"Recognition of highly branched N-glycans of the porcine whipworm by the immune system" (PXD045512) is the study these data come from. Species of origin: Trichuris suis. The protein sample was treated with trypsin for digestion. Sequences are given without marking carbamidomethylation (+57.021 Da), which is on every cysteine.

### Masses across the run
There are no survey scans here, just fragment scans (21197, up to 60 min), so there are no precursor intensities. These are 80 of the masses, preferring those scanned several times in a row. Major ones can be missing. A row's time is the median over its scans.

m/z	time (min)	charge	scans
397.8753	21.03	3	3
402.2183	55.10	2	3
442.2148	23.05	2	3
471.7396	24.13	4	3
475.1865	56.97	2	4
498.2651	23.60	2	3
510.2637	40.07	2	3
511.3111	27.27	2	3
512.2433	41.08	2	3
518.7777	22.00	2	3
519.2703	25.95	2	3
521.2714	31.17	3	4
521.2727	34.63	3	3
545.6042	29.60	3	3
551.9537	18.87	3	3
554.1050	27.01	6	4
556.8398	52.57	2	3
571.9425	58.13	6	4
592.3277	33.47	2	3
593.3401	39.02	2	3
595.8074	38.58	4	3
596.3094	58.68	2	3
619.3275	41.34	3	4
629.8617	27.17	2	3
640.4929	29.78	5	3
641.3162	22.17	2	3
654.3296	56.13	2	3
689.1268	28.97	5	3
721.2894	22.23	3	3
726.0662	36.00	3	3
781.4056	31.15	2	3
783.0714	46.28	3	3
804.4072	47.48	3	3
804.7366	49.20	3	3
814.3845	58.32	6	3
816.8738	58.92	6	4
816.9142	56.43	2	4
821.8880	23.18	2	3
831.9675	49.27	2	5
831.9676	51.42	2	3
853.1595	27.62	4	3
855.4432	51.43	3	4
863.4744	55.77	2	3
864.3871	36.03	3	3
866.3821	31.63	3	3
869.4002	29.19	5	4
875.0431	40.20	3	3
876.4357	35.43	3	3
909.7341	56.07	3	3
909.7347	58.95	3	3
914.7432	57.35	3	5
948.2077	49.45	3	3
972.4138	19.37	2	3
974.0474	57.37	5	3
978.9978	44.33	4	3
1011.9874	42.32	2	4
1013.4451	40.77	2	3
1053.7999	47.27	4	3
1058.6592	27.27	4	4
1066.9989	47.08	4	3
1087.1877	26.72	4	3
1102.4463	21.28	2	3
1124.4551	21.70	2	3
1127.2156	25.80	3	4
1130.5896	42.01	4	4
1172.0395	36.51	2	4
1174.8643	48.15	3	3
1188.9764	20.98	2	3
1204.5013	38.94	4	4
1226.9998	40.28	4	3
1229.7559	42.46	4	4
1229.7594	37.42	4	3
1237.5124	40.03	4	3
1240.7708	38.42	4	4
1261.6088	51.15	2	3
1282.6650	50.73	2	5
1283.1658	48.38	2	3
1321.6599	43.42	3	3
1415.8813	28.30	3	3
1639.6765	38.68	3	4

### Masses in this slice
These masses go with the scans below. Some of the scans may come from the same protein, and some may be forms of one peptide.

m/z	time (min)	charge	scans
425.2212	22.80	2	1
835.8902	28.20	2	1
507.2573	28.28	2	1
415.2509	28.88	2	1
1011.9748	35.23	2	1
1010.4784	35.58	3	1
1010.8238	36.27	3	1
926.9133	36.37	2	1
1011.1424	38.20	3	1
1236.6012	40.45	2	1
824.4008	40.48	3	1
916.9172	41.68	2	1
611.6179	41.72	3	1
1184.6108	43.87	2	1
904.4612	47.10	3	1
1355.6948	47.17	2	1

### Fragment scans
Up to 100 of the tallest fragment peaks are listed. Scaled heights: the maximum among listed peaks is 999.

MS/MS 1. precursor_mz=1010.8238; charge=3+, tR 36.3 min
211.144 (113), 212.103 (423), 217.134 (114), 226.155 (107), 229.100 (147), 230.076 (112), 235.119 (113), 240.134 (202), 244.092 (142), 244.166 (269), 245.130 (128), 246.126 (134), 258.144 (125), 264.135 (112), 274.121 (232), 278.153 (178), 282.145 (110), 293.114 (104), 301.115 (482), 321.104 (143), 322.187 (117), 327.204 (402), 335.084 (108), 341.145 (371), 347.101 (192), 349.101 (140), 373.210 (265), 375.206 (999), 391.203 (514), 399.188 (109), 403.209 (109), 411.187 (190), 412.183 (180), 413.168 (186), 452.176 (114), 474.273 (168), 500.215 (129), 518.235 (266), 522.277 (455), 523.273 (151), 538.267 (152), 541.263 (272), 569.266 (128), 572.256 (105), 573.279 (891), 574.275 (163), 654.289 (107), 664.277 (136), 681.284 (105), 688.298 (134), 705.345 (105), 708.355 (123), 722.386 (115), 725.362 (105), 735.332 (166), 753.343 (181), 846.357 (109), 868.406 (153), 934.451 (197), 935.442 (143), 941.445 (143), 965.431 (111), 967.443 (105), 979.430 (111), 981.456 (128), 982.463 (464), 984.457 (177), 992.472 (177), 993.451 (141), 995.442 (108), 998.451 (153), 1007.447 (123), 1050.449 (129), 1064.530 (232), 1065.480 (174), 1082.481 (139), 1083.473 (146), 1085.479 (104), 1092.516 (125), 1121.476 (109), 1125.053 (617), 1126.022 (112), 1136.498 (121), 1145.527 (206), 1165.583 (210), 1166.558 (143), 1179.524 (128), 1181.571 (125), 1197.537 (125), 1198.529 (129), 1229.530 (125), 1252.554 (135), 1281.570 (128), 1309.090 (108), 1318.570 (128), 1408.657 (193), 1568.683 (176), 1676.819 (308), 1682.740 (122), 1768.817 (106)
Best candidate: NGEIIGYVASQQSICGADTPVYHYVMR via the M+2 peak
ID confidence: 0.80
Assignments:
301.115 b3
1064.530 y8
1165.583 y9
1408.657 y12
1568.683 y13
574.275 y9-H2O²⁺
868.406 y6
1083.473 y19-NH3²⁺
1768.817 y15
705.345 y5

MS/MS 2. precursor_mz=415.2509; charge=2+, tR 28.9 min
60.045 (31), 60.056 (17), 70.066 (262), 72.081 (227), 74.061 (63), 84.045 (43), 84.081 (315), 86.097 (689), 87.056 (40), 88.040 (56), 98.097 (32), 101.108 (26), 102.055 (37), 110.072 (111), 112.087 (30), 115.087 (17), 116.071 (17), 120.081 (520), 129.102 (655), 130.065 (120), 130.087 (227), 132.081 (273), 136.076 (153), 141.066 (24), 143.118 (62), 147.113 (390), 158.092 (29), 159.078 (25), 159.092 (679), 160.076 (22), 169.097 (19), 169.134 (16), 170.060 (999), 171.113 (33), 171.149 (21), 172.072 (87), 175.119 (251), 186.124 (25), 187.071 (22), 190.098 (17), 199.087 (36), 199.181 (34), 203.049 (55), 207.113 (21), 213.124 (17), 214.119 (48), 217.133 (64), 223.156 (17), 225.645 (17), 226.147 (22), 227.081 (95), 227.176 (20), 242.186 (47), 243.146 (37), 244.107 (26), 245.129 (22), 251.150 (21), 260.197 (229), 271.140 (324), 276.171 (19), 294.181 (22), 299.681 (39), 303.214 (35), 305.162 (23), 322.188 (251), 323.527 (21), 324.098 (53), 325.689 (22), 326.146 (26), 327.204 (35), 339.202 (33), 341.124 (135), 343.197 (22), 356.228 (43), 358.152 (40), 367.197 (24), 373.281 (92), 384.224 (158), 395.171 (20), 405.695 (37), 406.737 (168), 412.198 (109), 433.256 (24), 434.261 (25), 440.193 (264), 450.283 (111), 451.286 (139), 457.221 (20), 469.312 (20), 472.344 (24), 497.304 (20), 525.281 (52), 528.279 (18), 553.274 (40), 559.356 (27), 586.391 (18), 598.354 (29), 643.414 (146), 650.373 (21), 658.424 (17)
Best candidate: WGNVILK
ID confidence: 0.99
Assignments:
86.097 imm L/I
159.092 imm W
129.102 y1-H2O
147.113 y1
271.140 internal-GNV
84.081 imm K-NH3
440.193 b4-NH3
260.197 y2
72.081 imm V
130.087 y1-NH3
406.737 precursor-NH3²⁺
384.224 internal-GNVI
643.414 y6
341.124 b3-NH3
373.281 y3
242.186 y2-H2O
553.274 b5-NH3
87.056 imm N
358.152 b3
327.204 internal-NVI
244.107 b2
101.108 imm K
472.344 y4
457.221 b4
586.391 y5

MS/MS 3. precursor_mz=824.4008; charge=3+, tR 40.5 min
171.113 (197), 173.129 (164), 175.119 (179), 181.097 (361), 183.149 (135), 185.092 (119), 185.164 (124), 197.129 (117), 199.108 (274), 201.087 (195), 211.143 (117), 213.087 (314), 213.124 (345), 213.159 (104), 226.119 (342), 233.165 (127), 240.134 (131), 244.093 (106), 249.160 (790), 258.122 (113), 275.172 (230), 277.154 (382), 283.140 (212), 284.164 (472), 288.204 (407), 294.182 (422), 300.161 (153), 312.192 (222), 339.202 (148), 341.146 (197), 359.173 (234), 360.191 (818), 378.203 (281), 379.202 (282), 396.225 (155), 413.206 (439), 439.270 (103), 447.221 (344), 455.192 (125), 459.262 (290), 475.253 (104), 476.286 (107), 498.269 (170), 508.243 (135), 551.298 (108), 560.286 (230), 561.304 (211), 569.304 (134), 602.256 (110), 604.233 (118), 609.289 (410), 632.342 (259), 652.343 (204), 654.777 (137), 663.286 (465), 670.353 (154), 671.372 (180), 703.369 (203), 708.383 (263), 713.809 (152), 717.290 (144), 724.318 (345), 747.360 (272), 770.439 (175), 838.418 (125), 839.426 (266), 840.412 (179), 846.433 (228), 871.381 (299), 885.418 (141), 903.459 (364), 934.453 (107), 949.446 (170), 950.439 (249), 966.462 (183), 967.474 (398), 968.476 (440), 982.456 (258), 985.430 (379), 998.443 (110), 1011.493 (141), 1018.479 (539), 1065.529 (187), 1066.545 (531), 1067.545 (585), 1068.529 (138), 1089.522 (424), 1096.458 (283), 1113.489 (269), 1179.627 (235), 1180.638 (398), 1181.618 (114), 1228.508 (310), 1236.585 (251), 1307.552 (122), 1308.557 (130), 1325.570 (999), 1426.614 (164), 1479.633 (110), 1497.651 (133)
Best candidate: YLTVPTIWATPDQNFDTETMK
ID confidence: 0.99
Assignments:
1325.570 y11
360.191 b3-H2O
249.160 a2
663.286 y11²⁺
294.182 internal-PTI-H2O
609.289 y5
277.154 b2
985.430 y8
181.097 y3-H2O²⁺
724.318 y6
1228.508 y10
871.381 y7
459.262 b4-H2O
1096.458 y9-NH3
379.202 y3
378.203 b3
1113.489 y9
359.173 internal-WAT
312.192 internal-PTI
341.146 internal-PDQ
770.439 b7-H2O
498.269 internal-PTIW
949.446 y16²⁺
1426.614 y12
670.353 internal-PTIWAT
713.809 y12²⁺
654.777 y11-NH3²⁺
508.243 y4
569.304 internal-PTIWA
1497.651 y13
1308.557 y11-NH3
1307.552 y11-H2O
602.256 internal-PDQNF
1479.633 y13-H2O
Apparently also in the isolation window: LAGPQLVQMFIGDGAK (2+), giving y3 275.172, b4 339.202, y5 447.221, y8 838.418

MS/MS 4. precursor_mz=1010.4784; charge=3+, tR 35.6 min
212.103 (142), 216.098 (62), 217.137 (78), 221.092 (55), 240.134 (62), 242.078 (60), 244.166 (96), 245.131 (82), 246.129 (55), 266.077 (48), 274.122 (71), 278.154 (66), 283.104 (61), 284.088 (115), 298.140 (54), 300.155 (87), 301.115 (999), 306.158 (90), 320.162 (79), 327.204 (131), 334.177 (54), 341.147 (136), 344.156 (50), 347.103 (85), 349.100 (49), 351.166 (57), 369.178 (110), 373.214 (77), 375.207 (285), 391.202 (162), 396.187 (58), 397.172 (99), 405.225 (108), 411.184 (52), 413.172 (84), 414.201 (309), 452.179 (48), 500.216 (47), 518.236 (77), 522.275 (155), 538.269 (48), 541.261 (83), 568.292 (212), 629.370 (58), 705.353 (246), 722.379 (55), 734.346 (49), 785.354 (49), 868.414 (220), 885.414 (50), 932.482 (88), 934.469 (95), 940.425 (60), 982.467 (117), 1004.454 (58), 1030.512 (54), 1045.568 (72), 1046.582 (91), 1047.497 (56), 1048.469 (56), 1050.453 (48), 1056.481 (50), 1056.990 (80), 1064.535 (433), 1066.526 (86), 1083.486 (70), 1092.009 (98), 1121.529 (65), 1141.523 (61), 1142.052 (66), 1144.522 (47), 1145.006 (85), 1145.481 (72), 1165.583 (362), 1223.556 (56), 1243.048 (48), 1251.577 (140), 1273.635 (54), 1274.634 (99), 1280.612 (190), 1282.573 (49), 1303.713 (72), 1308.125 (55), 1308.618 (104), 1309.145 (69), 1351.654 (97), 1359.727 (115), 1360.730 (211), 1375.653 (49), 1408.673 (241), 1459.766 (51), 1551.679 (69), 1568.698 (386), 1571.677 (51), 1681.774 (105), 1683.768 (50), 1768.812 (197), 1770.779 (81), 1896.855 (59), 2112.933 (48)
Best candidate: NGEIIGYVASQQSICGADTPVYHYVMR via the M+1 peak
ID confidence: 0.90
Assignments:
301.115 b3
1064.535 y8
1568.698 y13
1165.583 y9
414.201 b4
705.353 y5
1408.673 y12
868.414 y6
568.292 y4
1768.812 y15
1280.612 y10
1251.577 y22²⁺
284.088 b3-NH3
405.225 y3
1681.774 y14
1308.618 y23²⁺ isotope
397.172 b4-NH3
1092.009 y19²⁺
1351.654 y11
306.158 y2
300.155 internal-GEI
1056.990 y18²⁺ isotope
320.162 internal-GYV
274.122 internal-IC
1083.486 y19-NH3²⁺
1551.679 y13-NH3
216.098 internal-SQ
1141.523 y20²⁺
283.104 b3-H2O
940.425 y16-NH3²⁺
1896.855 y16
1004.454 precursor-NH3³⁺
396.187 b4-H2O
1047.497 y8-NH3
246.129 internal-IC-CO
1308.125 y23²⁺
221.092 internal-GY
334.177 internal-IGY
1056.481 y18²⁺
344.156 internal-SQQ
1243.048 y22-NH3²⁺

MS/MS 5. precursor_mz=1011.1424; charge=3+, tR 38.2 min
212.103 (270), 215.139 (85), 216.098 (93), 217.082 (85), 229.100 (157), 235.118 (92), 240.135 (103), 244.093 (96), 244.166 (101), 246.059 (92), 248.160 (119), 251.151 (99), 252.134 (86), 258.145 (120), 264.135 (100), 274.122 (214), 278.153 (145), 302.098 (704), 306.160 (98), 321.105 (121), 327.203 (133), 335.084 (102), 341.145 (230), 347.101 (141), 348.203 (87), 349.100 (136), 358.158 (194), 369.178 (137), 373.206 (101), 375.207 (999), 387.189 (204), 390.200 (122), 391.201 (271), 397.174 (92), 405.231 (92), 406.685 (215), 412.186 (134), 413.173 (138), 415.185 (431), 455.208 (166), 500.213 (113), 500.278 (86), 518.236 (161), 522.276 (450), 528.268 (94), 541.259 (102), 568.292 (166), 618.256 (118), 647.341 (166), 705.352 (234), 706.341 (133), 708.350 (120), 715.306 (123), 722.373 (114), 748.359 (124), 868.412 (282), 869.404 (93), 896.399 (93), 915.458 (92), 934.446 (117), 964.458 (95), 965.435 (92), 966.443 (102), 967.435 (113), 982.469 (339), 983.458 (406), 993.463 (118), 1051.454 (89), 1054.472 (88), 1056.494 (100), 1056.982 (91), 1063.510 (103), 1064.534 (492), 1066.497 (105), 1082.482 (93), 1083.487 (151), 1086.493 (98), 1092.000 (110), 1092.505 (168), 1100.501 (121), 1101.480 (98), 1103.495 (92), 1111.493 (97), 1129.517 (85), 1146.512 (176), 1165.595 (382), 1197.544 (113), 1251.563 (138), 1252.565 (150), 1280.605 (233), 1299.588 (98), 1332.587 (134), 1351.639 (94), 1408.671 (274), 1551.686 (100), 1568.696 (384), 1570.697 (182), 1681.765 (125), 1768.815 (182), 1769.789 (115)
Best candidate: N[+0.9840]GEIIGYVASQQSICGADTPVYHYVMR via the M+2 peak
ID confidence: 0.90
Assignments:
302.098 b3
1064.534 y8
415.185 b4
1568.696 y13
1165.595 y9
868.412 y6
1408.671 y12
391.201 internal-GYVA
705.352 y5
1280.605 y10
387.189 a4
1768.815 y15
1092.505 y19²⁺ isotope
568.292 y4
1083.487 y19-NH3²⁺
1251.563 y22²⁺
1681.765 y14
748.359 b7
258.145 internal-VAS
1092.000 y19²⁺
240.135 internal-VAS-H2O
1551.686 y13-NH3
1056.494 y18²⁺
306.160 y2
1299.588 y23-NH3²⁺
244.093 internal-GAD
1351.639 y11
528.268 b5
397.174 b4-H2O
405.231 y3

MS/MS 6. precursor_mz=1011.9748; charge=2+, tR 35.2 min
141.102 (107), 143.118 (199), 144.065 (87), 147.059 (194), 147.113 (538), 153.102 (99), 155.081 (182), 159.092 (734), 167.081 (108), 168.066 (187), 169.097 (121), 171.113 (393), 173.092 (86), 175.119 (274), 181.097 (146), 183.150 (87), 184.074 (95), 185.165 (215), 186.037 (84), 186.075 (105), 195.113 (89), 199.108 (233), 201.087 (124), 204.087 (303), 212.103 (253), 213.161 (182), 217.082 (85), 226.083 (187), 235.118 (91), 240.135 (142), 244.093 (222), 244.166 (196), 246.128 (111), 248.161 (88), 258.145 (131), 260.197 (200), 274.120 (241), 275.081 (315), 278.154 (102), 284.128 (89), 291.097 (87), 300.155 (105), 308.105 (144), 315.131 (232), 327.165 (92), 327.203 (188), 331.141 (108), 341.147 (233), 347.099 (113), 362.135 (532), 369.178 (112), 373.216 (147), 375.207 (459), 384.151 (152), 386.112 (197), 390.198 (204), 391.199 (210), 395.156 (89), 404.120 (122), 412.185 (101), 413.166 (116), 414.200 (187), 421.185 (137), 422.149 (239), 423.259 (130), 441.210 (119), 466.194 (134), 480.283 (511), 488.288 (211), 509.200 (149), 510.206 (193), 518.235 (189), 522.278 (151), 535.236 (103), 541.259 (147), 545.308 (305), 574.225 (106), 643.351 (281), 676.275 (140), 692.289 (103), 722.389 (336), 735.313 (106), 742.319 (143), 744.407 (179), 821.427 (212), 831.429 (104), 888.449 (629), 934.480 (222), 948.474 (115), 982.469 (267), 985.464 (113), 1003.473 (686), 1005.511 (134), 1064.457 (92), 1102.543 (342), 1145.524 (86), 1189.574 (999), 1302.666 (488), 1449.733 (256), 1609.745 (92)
Best candidate: VAENCFLSVDGSTYGYLK
ID confidence: 0.99
Assignments:
1189.574 y11
1003.473 y9
888.449 y8
147.113 y1
480.283 y4
1302.666 y12
171.113 b2
1102.543 y10
643.351 y5
1449.733 y13
422.149 internal-NCF
315.131 internal-AEN
260.197 y2
143.118 a2
414.200 b4
744.407 y6
423.259 y3
985.464 y9-H2O
574.225 b5
300.155 b3
831.429 y7
535.236 internal-NCFL
153.102 b2-H2O
1609.745 y14

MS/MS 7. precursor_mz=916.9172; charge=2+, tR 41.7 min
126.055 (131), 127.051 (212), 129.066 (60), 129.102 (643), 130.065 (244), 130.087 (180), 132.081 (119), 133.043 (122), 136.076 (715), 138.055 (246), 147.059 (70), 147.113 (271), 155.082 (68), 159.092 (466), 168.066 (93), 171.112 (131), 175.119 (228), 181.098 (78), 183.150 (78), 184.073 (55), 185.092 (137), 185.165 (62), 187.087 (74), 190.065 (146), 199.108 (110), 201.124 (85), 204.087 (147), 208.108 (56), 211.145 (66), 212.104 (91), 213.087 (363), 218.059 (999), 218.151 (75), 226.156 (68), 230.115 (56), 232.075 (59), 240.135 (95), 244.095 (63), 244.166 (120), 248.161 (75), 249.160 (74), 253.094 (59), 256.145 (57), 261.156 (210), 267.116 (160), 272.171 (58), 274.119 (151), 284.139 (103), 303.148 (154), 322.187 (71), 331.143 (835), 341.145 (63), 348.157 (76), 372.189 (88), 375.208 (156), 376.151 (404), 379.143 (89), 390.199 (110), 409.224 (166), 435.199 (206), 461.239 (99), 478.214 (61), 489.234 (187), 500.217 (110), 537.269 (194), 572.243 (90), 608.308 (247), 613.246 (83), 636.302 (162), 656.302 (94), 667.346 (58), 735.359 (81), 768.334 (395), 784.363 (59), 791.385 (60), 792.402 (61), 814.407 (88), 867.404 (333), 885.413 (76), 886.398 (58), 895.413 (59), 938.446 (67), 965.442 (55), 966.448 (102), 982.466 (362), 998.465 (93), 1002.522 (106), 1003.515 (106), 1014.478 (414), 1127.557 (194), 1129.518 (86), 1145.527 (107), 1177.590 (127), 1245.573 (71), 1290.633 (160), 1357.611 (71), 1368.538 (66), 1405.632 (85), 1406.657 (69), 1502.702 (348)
Best candidate: CGLPDYLFVCAFENK
ID confidence: 0.99
Assignments:
218.059 b2
331.143 b3
136.076 imm Y
129.102 y1-H2O
1014.478 y8
376.151 internal-PDY
768.334 y6
1502.702 y12
867.404 y7
147.113 y1
608.308 y5
261.156 y2
537.269 y4
1127.557 y9
489.234 internal-LPDY
130.087 y1-NH3
636.302 internal-PDYLF
1290.633 y10
303.148 a3
190.065 a2
133.043 a1
390.199 y3
966.448 b8
379.143 internal-CAF
372.189 y3-H2O
348.157 internal-AFE
938.446 a8
478.214 internal-FVCA

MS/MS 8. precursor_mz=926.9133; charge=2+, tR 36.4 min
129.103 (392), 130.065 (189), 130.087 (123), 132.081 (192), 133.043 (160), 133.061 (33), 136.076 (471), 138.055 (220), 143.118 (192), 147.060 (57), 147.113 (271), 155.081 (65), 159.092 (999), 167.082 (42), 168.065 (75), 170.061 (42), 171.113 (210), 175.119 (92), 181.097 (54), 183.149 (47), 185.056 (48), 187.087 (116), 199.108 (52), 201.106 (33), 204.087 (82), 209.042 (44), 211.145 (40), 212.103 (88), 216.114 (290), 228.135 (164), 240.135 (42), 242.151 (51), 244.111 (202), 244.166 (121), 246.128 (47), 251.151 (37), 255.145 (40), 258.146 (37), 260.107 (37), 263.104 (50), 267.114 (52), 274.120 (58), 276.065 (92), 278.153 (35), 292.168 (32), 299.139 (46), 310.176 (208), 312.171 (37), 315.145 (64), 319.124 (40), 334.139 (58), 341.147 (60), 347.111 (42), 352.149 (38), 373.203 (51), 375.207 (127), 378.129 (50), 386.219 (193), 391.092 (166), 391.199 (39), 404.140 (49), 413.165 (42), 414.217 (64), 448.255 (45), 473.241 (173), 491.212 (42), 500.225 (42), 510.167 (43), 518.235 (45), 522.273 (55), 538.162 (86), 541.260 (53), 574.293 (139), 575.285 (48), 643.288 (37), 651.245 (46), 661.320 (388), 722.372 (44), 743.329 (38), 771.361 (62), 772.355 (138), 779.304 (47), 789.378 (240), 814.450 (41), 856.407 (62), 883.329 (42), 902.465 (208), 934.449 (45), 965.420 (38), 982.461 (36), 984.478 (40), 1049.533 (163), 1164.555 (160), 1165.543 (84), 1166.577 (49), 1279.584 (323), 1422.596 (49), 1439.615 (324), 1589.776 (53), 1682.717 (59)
Best candidate: VAGWCDDFLQSTYYK
ID confidence: 0.99
Assignments:
159.092 imm W
136.076 imm Y
129.103 y1-H2O
661.320 y5
1439.615 y11
1279.584 y10
147.113 y1
789.378 y6
171.113 b2
902.465 y7
310.176 y2
386.219 a4
143.118 a2
473.241 y3
391.092 internal-CDD
228.135 b3
1049.533 y8
133.043 imm C(cam)
1164.555 y9
574.293 y4
772.355 y6-NH3
130.087 y1-NH3
276.065 internal-CD
538.162 internal-CDDF
414.217 b4
315.145 internal-AGW
771.361 y6-H2O
1682.717 y13
334.139 internal-STY-H2O
242.151 internal-LQ
263.104 internal-DF
378.129 internal-DDF
1422.596 y11-NH3
404.140 internal-GWC
491.212 internal-DDFL
352.149 internal-STY
292.168 y2-H2O

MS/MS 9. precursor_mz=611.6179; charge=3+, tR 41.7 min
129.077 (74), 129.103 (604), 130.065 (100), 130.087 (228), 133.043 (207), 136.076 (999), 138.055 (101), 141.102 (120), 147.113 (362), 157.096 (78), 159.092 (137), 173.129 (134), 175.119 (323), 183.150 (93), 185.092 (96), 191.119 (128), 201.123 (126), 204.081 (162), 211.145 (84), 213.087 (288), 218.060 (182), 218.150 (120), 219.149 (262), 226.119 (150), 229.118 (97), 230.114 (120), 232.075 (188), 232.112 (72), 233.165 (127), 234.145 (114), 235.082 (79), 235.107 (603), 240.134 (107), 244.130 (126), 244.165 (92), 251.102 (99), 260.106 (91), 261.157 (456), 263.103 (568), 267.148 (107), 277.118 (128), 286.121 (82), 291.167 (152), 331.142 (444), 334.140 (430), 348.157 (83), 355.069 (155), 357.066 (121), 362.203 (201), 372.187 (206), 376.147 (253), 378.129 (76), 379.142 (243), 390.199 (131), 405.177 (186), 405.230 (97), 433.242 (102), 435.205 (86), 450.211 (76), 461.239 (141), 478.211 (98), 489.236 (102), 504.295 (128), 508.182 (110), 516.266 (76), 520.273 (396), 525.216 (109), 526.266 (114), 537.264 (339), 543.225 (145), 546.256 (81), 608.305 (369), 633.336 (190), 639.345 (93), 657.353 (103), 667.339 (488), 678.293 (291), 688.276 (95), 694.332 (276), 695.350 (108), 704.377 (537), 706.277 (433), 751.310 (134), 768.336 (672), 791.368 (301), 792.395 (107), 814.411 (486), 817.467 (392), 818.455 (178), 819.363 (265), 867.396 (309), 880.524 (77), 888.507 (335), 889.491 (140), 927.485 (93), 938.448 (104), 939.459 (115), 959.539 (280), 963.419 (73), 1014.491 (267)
Same neutral mass as scan 7, in a different charge state and at about the same time. Shared peaks include that scan's y1, y2, y3, y4, y5, y6, y7 and y8.
Best candidate: CGLPDYLFVCAFENK
ID confidence: 0.99
Assignments:
136.076 imm Y
768.336 y6
129.103 y1-H2O
261.157 y2
331.142 b3
706.277 b6
608.305 y5
147.113 y1
537.264 y4
867.396 y7
678.293 a6
694.332 y11-H2O²⁺
1014.491 y8
819.363 b7
379.142 internal-CAF
130.087 y1-NH3
133.043 a1
372.187 y3-H2O
218.060 b2
543.225 b5
751.310 y6-NH3
390.199 y3
244.130 y2-NH3
525.216 b5-H2O
489.236 internal-LPDY
478.211 internal-FVCA
688.276 b6-H2O
348.157 internal-AFE

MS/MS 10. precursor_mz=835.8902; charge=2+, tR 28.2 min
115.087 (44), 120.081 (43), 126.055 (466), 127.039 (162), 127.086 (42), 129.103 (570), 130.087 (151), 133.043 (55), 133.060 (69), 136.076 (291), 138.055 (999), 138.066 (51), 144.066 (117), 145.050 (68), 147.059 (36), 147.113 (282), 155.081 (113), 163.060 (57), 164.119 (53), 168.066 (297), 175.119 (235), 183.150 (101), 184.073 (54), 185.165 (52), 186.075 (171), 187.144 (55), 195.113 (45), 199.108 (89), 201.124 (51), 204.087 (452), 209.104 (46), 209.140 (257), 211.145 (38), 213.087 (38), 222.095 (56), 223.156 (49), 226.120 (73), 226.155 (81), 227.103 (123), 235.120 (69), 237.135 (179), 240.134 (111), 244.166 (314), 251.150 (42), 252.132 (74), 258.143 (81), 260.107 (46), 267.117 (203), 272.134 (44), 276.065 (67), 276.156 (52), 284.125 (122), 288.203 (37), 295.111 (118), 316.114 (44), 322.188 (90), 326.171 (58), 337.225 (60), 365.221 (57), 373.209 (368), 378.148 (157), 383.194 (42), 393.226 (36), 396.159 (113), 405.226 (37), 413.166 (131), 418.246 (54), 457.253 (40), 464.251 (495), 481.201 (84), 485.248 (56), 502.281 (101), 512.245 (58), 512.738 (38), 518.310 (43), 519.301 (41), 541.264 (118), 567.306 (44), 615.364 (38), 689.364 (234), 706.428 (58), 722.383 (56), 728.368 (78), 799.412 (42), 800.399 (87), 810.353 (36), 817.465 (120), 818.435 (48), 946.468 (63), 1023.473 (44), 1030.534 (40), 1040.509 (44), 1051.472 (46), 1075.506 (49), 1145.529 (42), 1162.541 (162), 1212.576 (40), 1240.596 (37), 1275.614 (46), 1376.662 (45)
Best candidate: MYTLSEEQPQPGYK
ID confidence: 0.99
Assignments:
129.103 y1-H2O
464.251 y4
136.076 imm Y
147.113 y1
689.364 y6
267.117 a2
1162.541 y10
378.148 b3-H2O
130.087 y1-NH3
295.111 b2
396.159 b3
800.399 y7-NH3
946.468 y8
1075.506 y9
1275.614 y11
1376.662 y12
1145.529 y10-NH3

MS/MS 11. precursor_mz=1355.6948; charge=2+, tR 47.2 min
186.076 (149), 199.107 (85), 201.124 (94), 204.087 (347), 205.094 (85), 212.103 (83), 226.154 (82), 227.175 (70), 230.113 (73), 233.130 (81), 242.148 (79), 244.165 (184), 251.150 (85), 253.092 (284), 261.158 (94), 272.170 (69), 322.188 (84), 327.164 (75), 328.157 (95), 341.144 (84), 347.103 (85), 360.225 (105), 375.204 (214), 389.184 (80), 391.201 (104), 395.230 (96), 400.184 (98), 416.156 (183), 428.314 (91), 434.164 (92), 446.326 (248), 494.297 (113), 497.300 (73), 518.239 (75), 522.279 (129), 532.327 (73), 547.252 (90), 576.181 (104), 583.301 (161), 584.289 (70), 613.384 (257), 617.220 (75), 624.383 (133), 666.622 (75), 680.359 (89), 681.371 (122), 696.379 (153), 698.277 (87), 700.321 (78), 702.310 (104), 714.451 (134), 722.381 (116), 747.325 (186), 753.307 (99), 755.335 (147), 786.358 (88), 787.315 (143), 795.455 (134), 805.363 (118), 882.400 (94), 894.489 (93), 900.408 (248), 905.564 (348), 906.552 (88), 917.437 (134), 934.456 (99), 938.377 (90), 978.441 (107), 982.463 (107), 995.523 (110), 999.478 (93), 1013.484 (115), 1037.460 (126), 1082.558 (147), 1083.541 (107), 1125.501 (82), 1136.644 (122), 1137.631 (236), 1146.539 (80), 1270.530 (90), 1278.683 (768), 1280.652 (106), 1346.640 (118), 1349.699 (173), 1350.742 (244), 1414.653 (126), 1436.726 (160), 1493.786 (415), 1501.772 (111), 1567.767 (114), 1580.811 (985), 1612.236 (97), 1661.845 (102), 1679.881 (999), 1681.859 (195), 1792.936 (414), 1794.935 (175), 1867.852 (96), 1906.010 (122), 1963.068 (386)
Best candidate: AEFGDNLGLIVSGSAPVSAEVLNFFR via the M+1 peak
ID confidence: 0.99
Assignments:
1679.881 y16
1580.811 y15
1278.683 y11
1493.786 y14
1792.936 y17
1963.068 y19
900.408 b9-NH3
375.204 internal-LNF
747.325 b7
1349.699 y12
583.301 y4
1436.726 y13
696.379 y5
1082.558 y9
787.315 b8-NH3
917.437 b9
795.455 y6
1906.010 y18
1013.484 b10-NH3
995.523 y8
1661.845 y16-H2O
400.184 internal-GDNL
434.164 internal-FGDN
322.188 y2
617.220 b6-NH3
227.175 internal-LI

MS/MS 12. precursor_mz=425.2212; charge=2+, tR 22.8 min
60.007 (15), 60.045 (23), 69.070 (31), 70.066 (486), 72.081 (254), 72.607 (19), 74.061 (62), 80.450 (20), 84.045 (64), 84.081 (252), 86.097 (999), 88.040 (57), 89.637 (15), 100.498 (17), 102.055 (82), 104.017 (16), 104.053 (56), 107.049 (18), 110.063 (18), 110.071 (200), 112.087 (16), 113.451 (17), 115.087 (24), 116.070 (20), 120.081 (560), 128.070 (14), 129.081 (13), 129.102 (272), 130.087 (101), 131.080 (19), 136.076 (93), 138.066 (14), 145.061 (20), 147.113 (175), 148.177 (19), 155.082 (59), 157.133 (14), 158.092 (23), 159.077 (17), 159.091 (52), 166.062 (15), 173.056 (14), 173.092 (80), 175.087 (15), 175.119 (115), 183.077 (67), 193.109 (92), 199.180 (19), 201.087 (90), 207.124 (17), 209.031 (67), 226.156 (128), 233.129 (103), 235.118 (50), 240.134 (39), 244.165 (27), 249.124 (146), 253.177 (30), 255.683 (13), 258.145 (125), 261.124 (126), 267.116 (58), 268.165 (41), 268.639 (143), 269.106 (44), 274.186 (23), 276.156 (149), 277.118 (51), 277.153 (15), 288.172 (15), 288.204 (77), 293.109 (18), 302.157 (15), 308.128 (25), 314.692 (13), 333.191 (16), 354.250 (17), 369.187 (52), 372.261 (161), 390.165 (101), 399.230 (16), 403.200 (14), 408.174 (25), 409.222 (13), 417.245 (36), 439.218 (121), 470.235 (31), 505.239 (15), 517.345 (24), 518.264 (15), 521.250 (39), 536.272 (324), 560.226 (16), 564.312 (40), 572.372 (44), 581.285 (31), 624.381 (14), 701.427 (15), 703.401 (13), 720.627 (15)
Best candidate: EAIPYEK
ID confidence: 0.70
Assignments:
86.097 imm L/I
70.066 imm P
536.272 y4
129.102 y1-H2O
84.081 imm K-NH3
147.113 y1
276.156 y2
268.639 y4²⁺
261.124 internal-PY
258.145 y2-H2O
439.218 y3
233.129 internal-PY-CO
130.087 y1-NH3
390.165 internal-PYE
136.076 imm Y
201.087 b2
102.055 a1
173.092 a2
183.077 b2-H2O
84.045 imm E-H2O
518.264 y4-H2O

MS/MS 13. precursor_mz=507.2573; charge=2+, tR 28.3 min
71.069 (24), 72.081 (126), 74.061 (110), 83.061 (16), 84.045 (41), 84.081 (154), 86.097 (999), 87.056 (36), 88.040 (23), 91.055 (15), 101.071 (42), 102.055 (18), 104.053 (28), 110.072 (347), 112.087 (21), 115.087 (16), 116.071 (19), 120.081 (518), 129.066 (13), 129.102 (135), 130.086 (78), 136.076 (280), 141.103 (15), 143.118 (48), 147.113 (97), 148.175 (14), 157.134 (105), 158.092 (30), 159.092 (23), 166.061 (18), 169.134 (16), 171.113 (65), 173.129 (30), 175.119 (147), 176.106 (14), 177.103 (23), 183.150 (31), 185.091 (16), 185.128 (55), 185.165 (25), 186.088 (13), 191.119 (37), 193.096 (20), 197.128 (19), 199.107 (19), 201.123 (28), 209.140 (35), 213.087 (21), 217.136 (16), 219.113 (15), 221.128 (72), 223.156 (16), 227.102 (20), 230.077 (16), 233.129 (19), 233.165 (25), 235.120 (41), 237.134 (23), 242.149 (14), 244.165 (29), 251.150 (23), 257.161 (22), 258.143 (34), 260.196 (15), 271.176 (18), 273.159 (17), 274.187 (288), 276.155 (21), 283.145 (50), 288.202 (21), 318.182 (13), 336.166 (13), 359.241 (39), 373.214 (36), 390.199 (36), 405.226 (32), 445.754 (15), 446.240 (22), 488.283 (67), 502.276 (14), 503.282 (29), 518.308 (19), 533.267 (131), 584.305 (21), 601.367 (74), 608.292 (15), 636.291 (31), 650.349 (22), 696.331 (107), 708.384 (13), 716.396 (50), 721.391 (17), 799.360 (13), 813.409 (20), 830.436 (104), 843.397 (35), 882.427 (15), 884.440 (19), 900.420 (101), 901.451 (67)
Best candidate: IGFYSGDVR
ID confidence: 0.99
Assignments:
86.097 imm L/I
120.081 imm F
274.187 y2
136.076 imm Y
175.119 y1
533.267 y5
72.081 imm V
696.331 y6
900.420 y8
171.113 b2
143.118 a2
843.397 y7
158.092 y1-NH3
88.040 imm D
446.240 y4
257.161 y2-NH3
112.087 imm R-NH3
318.182 b3
Apparently also in the isolation window: LANDLEALR (2+), giving b2 185.128, y2 288.202, y3 359.241, y4 488.283, y5 601.367, y6 716.396, y7 830.436

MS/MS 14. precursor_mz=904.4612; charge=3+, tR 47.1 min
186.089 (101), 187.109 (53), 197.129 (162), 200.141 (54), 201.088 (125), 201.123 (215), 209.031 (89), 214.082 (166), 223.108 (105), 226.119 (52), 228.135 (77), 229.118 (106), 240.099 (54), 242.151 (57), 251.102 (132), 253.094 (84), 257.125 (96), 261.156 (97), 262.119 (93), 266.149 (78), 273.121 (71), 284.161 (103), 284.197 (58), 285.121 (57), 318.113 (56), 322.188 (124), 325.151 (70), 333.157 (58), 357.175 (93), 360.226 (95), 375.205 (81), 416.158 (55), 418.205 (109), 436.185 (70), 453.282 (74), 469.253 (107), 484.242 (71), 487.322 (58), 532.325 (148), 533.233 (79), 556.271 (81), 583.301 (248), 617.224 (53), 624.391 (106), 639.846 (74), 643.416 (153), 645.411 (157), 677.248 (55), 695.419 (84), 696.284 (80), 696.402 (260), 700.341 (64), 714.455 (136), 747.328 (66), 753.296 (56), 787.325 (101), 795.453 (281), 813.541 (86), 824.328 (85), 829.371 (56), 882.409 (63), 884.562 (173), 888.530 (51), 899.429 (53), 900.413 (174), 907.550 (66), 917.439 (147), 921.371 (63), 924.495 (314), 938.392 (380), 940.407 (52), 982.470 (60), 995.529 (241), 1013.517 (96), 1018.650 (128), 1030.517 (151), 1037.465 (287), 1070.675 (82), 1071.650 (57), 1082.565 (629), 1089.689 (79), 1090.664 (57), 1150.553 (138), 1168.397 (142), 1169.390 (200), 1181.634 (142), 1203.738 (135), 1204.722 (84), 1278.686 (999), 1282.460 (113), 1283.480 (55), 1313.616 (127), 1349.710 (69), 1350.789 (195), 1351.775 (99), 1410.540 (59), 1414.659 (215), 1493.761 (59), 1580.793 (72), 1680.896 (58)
Best candidate: AEFGDNLGLIVSGSAPVSAEVLNFFR via the M+2 peak
ID confidence: 0.90
Assignments:
1278.686 y11
1082.565 y9
924.495 y7
795.453 y6
583.301 y4
995.529 y8
900.413 b9-NH3
1030.517 b10
917.439 b9
1181.634 y10
201.088 b2
322.188 y2
469.253 y3
284.161 internal-PVS
787.325 b8-NH3
375.205 internal-LNF
266.149 internal-PVS-H2O
639.846 y11²⁺
1580.793 y15
484.242 internal-PVSAE
1349.710 y12
747.328 b7
1493.761 y14
284.197 internal-LGL
899.429 b9-H2O
617.224 b6-NH3

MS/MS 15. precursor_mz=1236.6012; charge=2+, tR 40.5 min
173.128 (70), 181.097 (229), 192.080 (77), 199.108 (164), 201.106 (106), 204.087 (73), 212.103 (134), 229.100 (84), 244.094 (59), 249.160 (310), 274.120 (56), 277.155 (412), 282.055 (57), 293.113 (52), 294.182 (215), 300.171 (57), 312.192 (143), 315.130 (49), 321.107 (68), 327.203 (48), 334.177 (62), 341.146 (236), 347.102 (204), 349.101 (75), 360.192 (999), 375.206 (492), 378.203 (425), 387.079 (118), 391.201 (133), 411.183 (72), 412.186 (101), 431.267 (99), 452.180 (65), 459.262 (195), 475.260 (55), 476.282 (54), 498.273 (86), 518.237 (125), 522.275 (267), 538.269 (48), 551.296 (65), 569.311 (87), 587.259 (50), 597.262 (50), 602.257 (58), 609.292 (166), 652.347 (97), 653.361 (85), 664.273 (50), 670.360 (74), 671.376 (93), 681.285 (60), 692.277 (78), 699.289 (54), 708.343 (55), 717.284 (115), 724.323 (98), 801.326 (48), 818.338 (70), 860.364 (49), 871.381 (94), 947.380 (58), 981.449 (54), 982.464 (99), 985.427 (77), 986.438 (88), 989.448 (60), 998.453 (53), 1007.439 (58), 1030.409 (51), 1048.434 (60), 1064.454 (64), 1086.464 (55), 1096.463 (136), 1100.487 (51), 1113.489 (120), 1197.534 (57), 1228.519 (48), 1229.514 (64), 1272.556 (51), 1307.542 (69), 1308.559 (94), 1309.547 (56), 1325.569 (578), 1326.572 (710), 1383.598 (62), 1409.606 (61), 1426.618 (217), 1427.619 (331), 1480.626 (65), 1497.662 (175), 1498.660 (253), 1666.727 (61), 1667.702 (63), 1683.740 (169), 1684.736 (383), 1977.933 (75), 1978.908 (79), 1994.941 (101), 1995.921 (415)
Best candidate: YLTVPTIWATPDQNFDTETMK via the M+1 peak
ID confidence: 0.99
Assignments:
360.192 b3-H2O
1326.572 y11 isotope
1325.569 y11
378.203 b3
277.155 b2
1684.736 y14 isotope
1427.619 y12 isotope
249.160 a2
1498.660 y13 isotope
341.146 internal-PDQ
1426.618 y12
294.182 internal-PTI-H2O
459.262 b4-H2O
1497.662 y13
1683.740 y14
609.292 y5
312.192 internal-PTI
1096.463 y9-NH3
1113.489 y9
717.284 internal-PDQNFD
1994.941 y17
724.323 y6
871.381 y7
986.438 y8 isotope
569.311 internal-PTIWA
498.273 internal-PTIW
985.427 y8
670.360 internal-PTIWAT
1480.626 y13-NH3
1229.514 y10 isotope
1409.606 y12-NH3
989.448 y17-NH3²⁺
602.257 internal-PDQNF
1228.519 y10

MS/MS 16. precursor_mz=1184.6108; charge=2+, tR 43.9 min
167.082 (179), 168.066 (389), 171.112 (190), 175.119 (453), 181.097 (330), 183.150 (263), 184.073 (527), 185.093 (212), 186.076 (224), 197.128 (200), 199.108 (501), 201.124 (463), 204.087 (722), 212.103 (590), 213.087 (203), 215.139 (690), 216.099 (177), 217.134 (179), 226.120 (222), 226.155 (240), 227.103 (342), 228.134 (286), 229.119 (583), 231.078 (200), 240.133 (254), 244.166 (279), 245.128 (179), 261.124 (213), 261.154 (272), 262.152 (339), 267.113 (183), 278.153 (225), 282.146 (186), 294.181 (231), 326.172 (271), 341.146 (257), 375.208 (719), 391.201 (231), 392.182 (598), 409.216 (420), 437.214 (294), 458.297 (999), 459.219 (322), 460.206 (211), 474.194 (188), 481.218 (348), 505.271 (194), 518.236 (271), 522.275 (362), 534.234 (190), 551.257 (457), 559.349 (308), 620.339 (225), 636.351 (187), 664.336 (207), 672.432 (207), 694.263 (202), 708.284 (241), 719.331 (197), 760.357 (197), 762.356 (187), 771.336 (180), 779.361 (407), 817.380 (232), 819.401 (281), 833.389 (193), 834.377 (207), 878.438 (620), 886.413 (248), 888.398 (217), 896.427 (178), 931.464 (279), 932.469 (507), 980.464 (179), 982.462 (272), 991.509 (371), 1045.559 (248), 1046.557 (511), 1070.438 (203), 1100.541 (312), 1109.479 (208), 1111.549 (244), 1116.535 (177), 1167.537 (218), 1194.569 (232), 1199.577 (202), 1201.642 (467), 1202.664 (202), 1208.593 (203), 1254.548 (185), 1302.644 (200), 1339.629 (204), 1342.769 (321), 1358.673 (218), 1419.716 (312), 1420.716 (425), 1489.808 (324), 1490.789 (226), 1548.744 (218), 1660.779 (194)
Best candidate: DIYISSEAFTVENNLLTPTLK
ID confidence: 0.80
Assignments:
458.297 y4
392.182 b3
229.119 b2
201.124 a2
1489.808 y13
1342.769 y12
559.349 y5
672.432 y6
1208.593 b11-H2O
505.271 b4

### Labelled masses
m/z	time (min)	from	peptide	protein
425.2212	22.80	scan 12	EAIPYEK (uncertain)	SCP domain-containing protein (A0A085NHY1), if the peptide is right
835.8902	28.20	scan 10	MYTLSEEQPQPGYK	SCP domain-containing protein (A0A085NHY1)
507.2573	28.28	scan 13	IGFYSGDVR	Large ribosomal subunit protein eL34 (A0A085NMF2)
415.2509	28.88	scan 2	WGNVILK	SCP domain-containing protein (A0A085NHY1)
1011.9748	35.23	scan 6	VAENCFLSVDGSTYGYLK	SCP domain-containing protein (A0A085NHY1)
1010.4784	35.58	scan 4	NGEIIGYVASQQSICGADTPVYHYVMR via the M+1 peak	SCP domain-containing protein (A0A085NHY1)
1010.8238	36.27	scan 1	NGEIIGYVASQQSICGADTPVYHYVMR via the M+2 peak (uncertain)	SCP domain-containing protein (A0A085NHY1), if the peptide is right
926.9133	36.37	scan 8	VAGWCDDFLQSTYYK	SCP domain-containing protein (A0A085NHY1)
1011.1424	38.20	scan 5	N[+0.9840]GEIIGYVASQQSICGADTPVYHYVMR via the M+2 peak	SCP domain-containing protein (A0A085NHY1)
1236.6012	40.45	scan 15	YLTVPTIWATPDQNFDTETMK via the M+1 peak	SCP domain-containing protein (A0A085NHY1)
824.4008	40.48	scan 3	YLTVPTIWATPDQNFDTETMK	SCP domain-containing protein (A0A085NHY1)
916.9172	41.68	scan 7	CGLPDYLFVCAFENK	SCP domain-containing protein (A0A085NHY1)
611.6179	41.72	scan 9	CGLPDYLFVCAFENK	SCP domain-containing protein (A0A085NHY1)
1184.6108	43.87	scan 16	DIYISSEAFTVENNLLTPTLK (uncertain)	Large ribosomal subunit protein eL34 (A0A085NMF2), if the peptide is right
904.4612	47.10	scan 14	AEFGDNLGLIVSGSAPVSAEVLNFFR via the M+2 peak	Large ribosomal subunit protein eL34 (A0A085NMF2)
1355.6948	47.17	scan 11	AEFGDNLGLIVSGSAPVSAEVLNFFR via the M+1 peak	Large ribosomal subunit protein eL34 (A0A085NMF2)

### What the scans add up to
- Scans 2, 3, 4, 5, 6, 7, 8, 9, 10 and 15: 7 peptides of SCP domain-containing protein (M513_12787, A0A085NHY1). These scans cover residues 76-93, 103-123, 126-140, 152-166, 260-266 and 311-351 of its 390 residues. Scans 1 and 12 may belong here too.
- Scans 11, 13 and 14: 2 peptides of Large ribosomal subunit protein eL34 (M514_17120, A0A085NMF2). These scans cover residues 854-862 and 936-961 of its 2934 residues. Scan 16 may belong here too.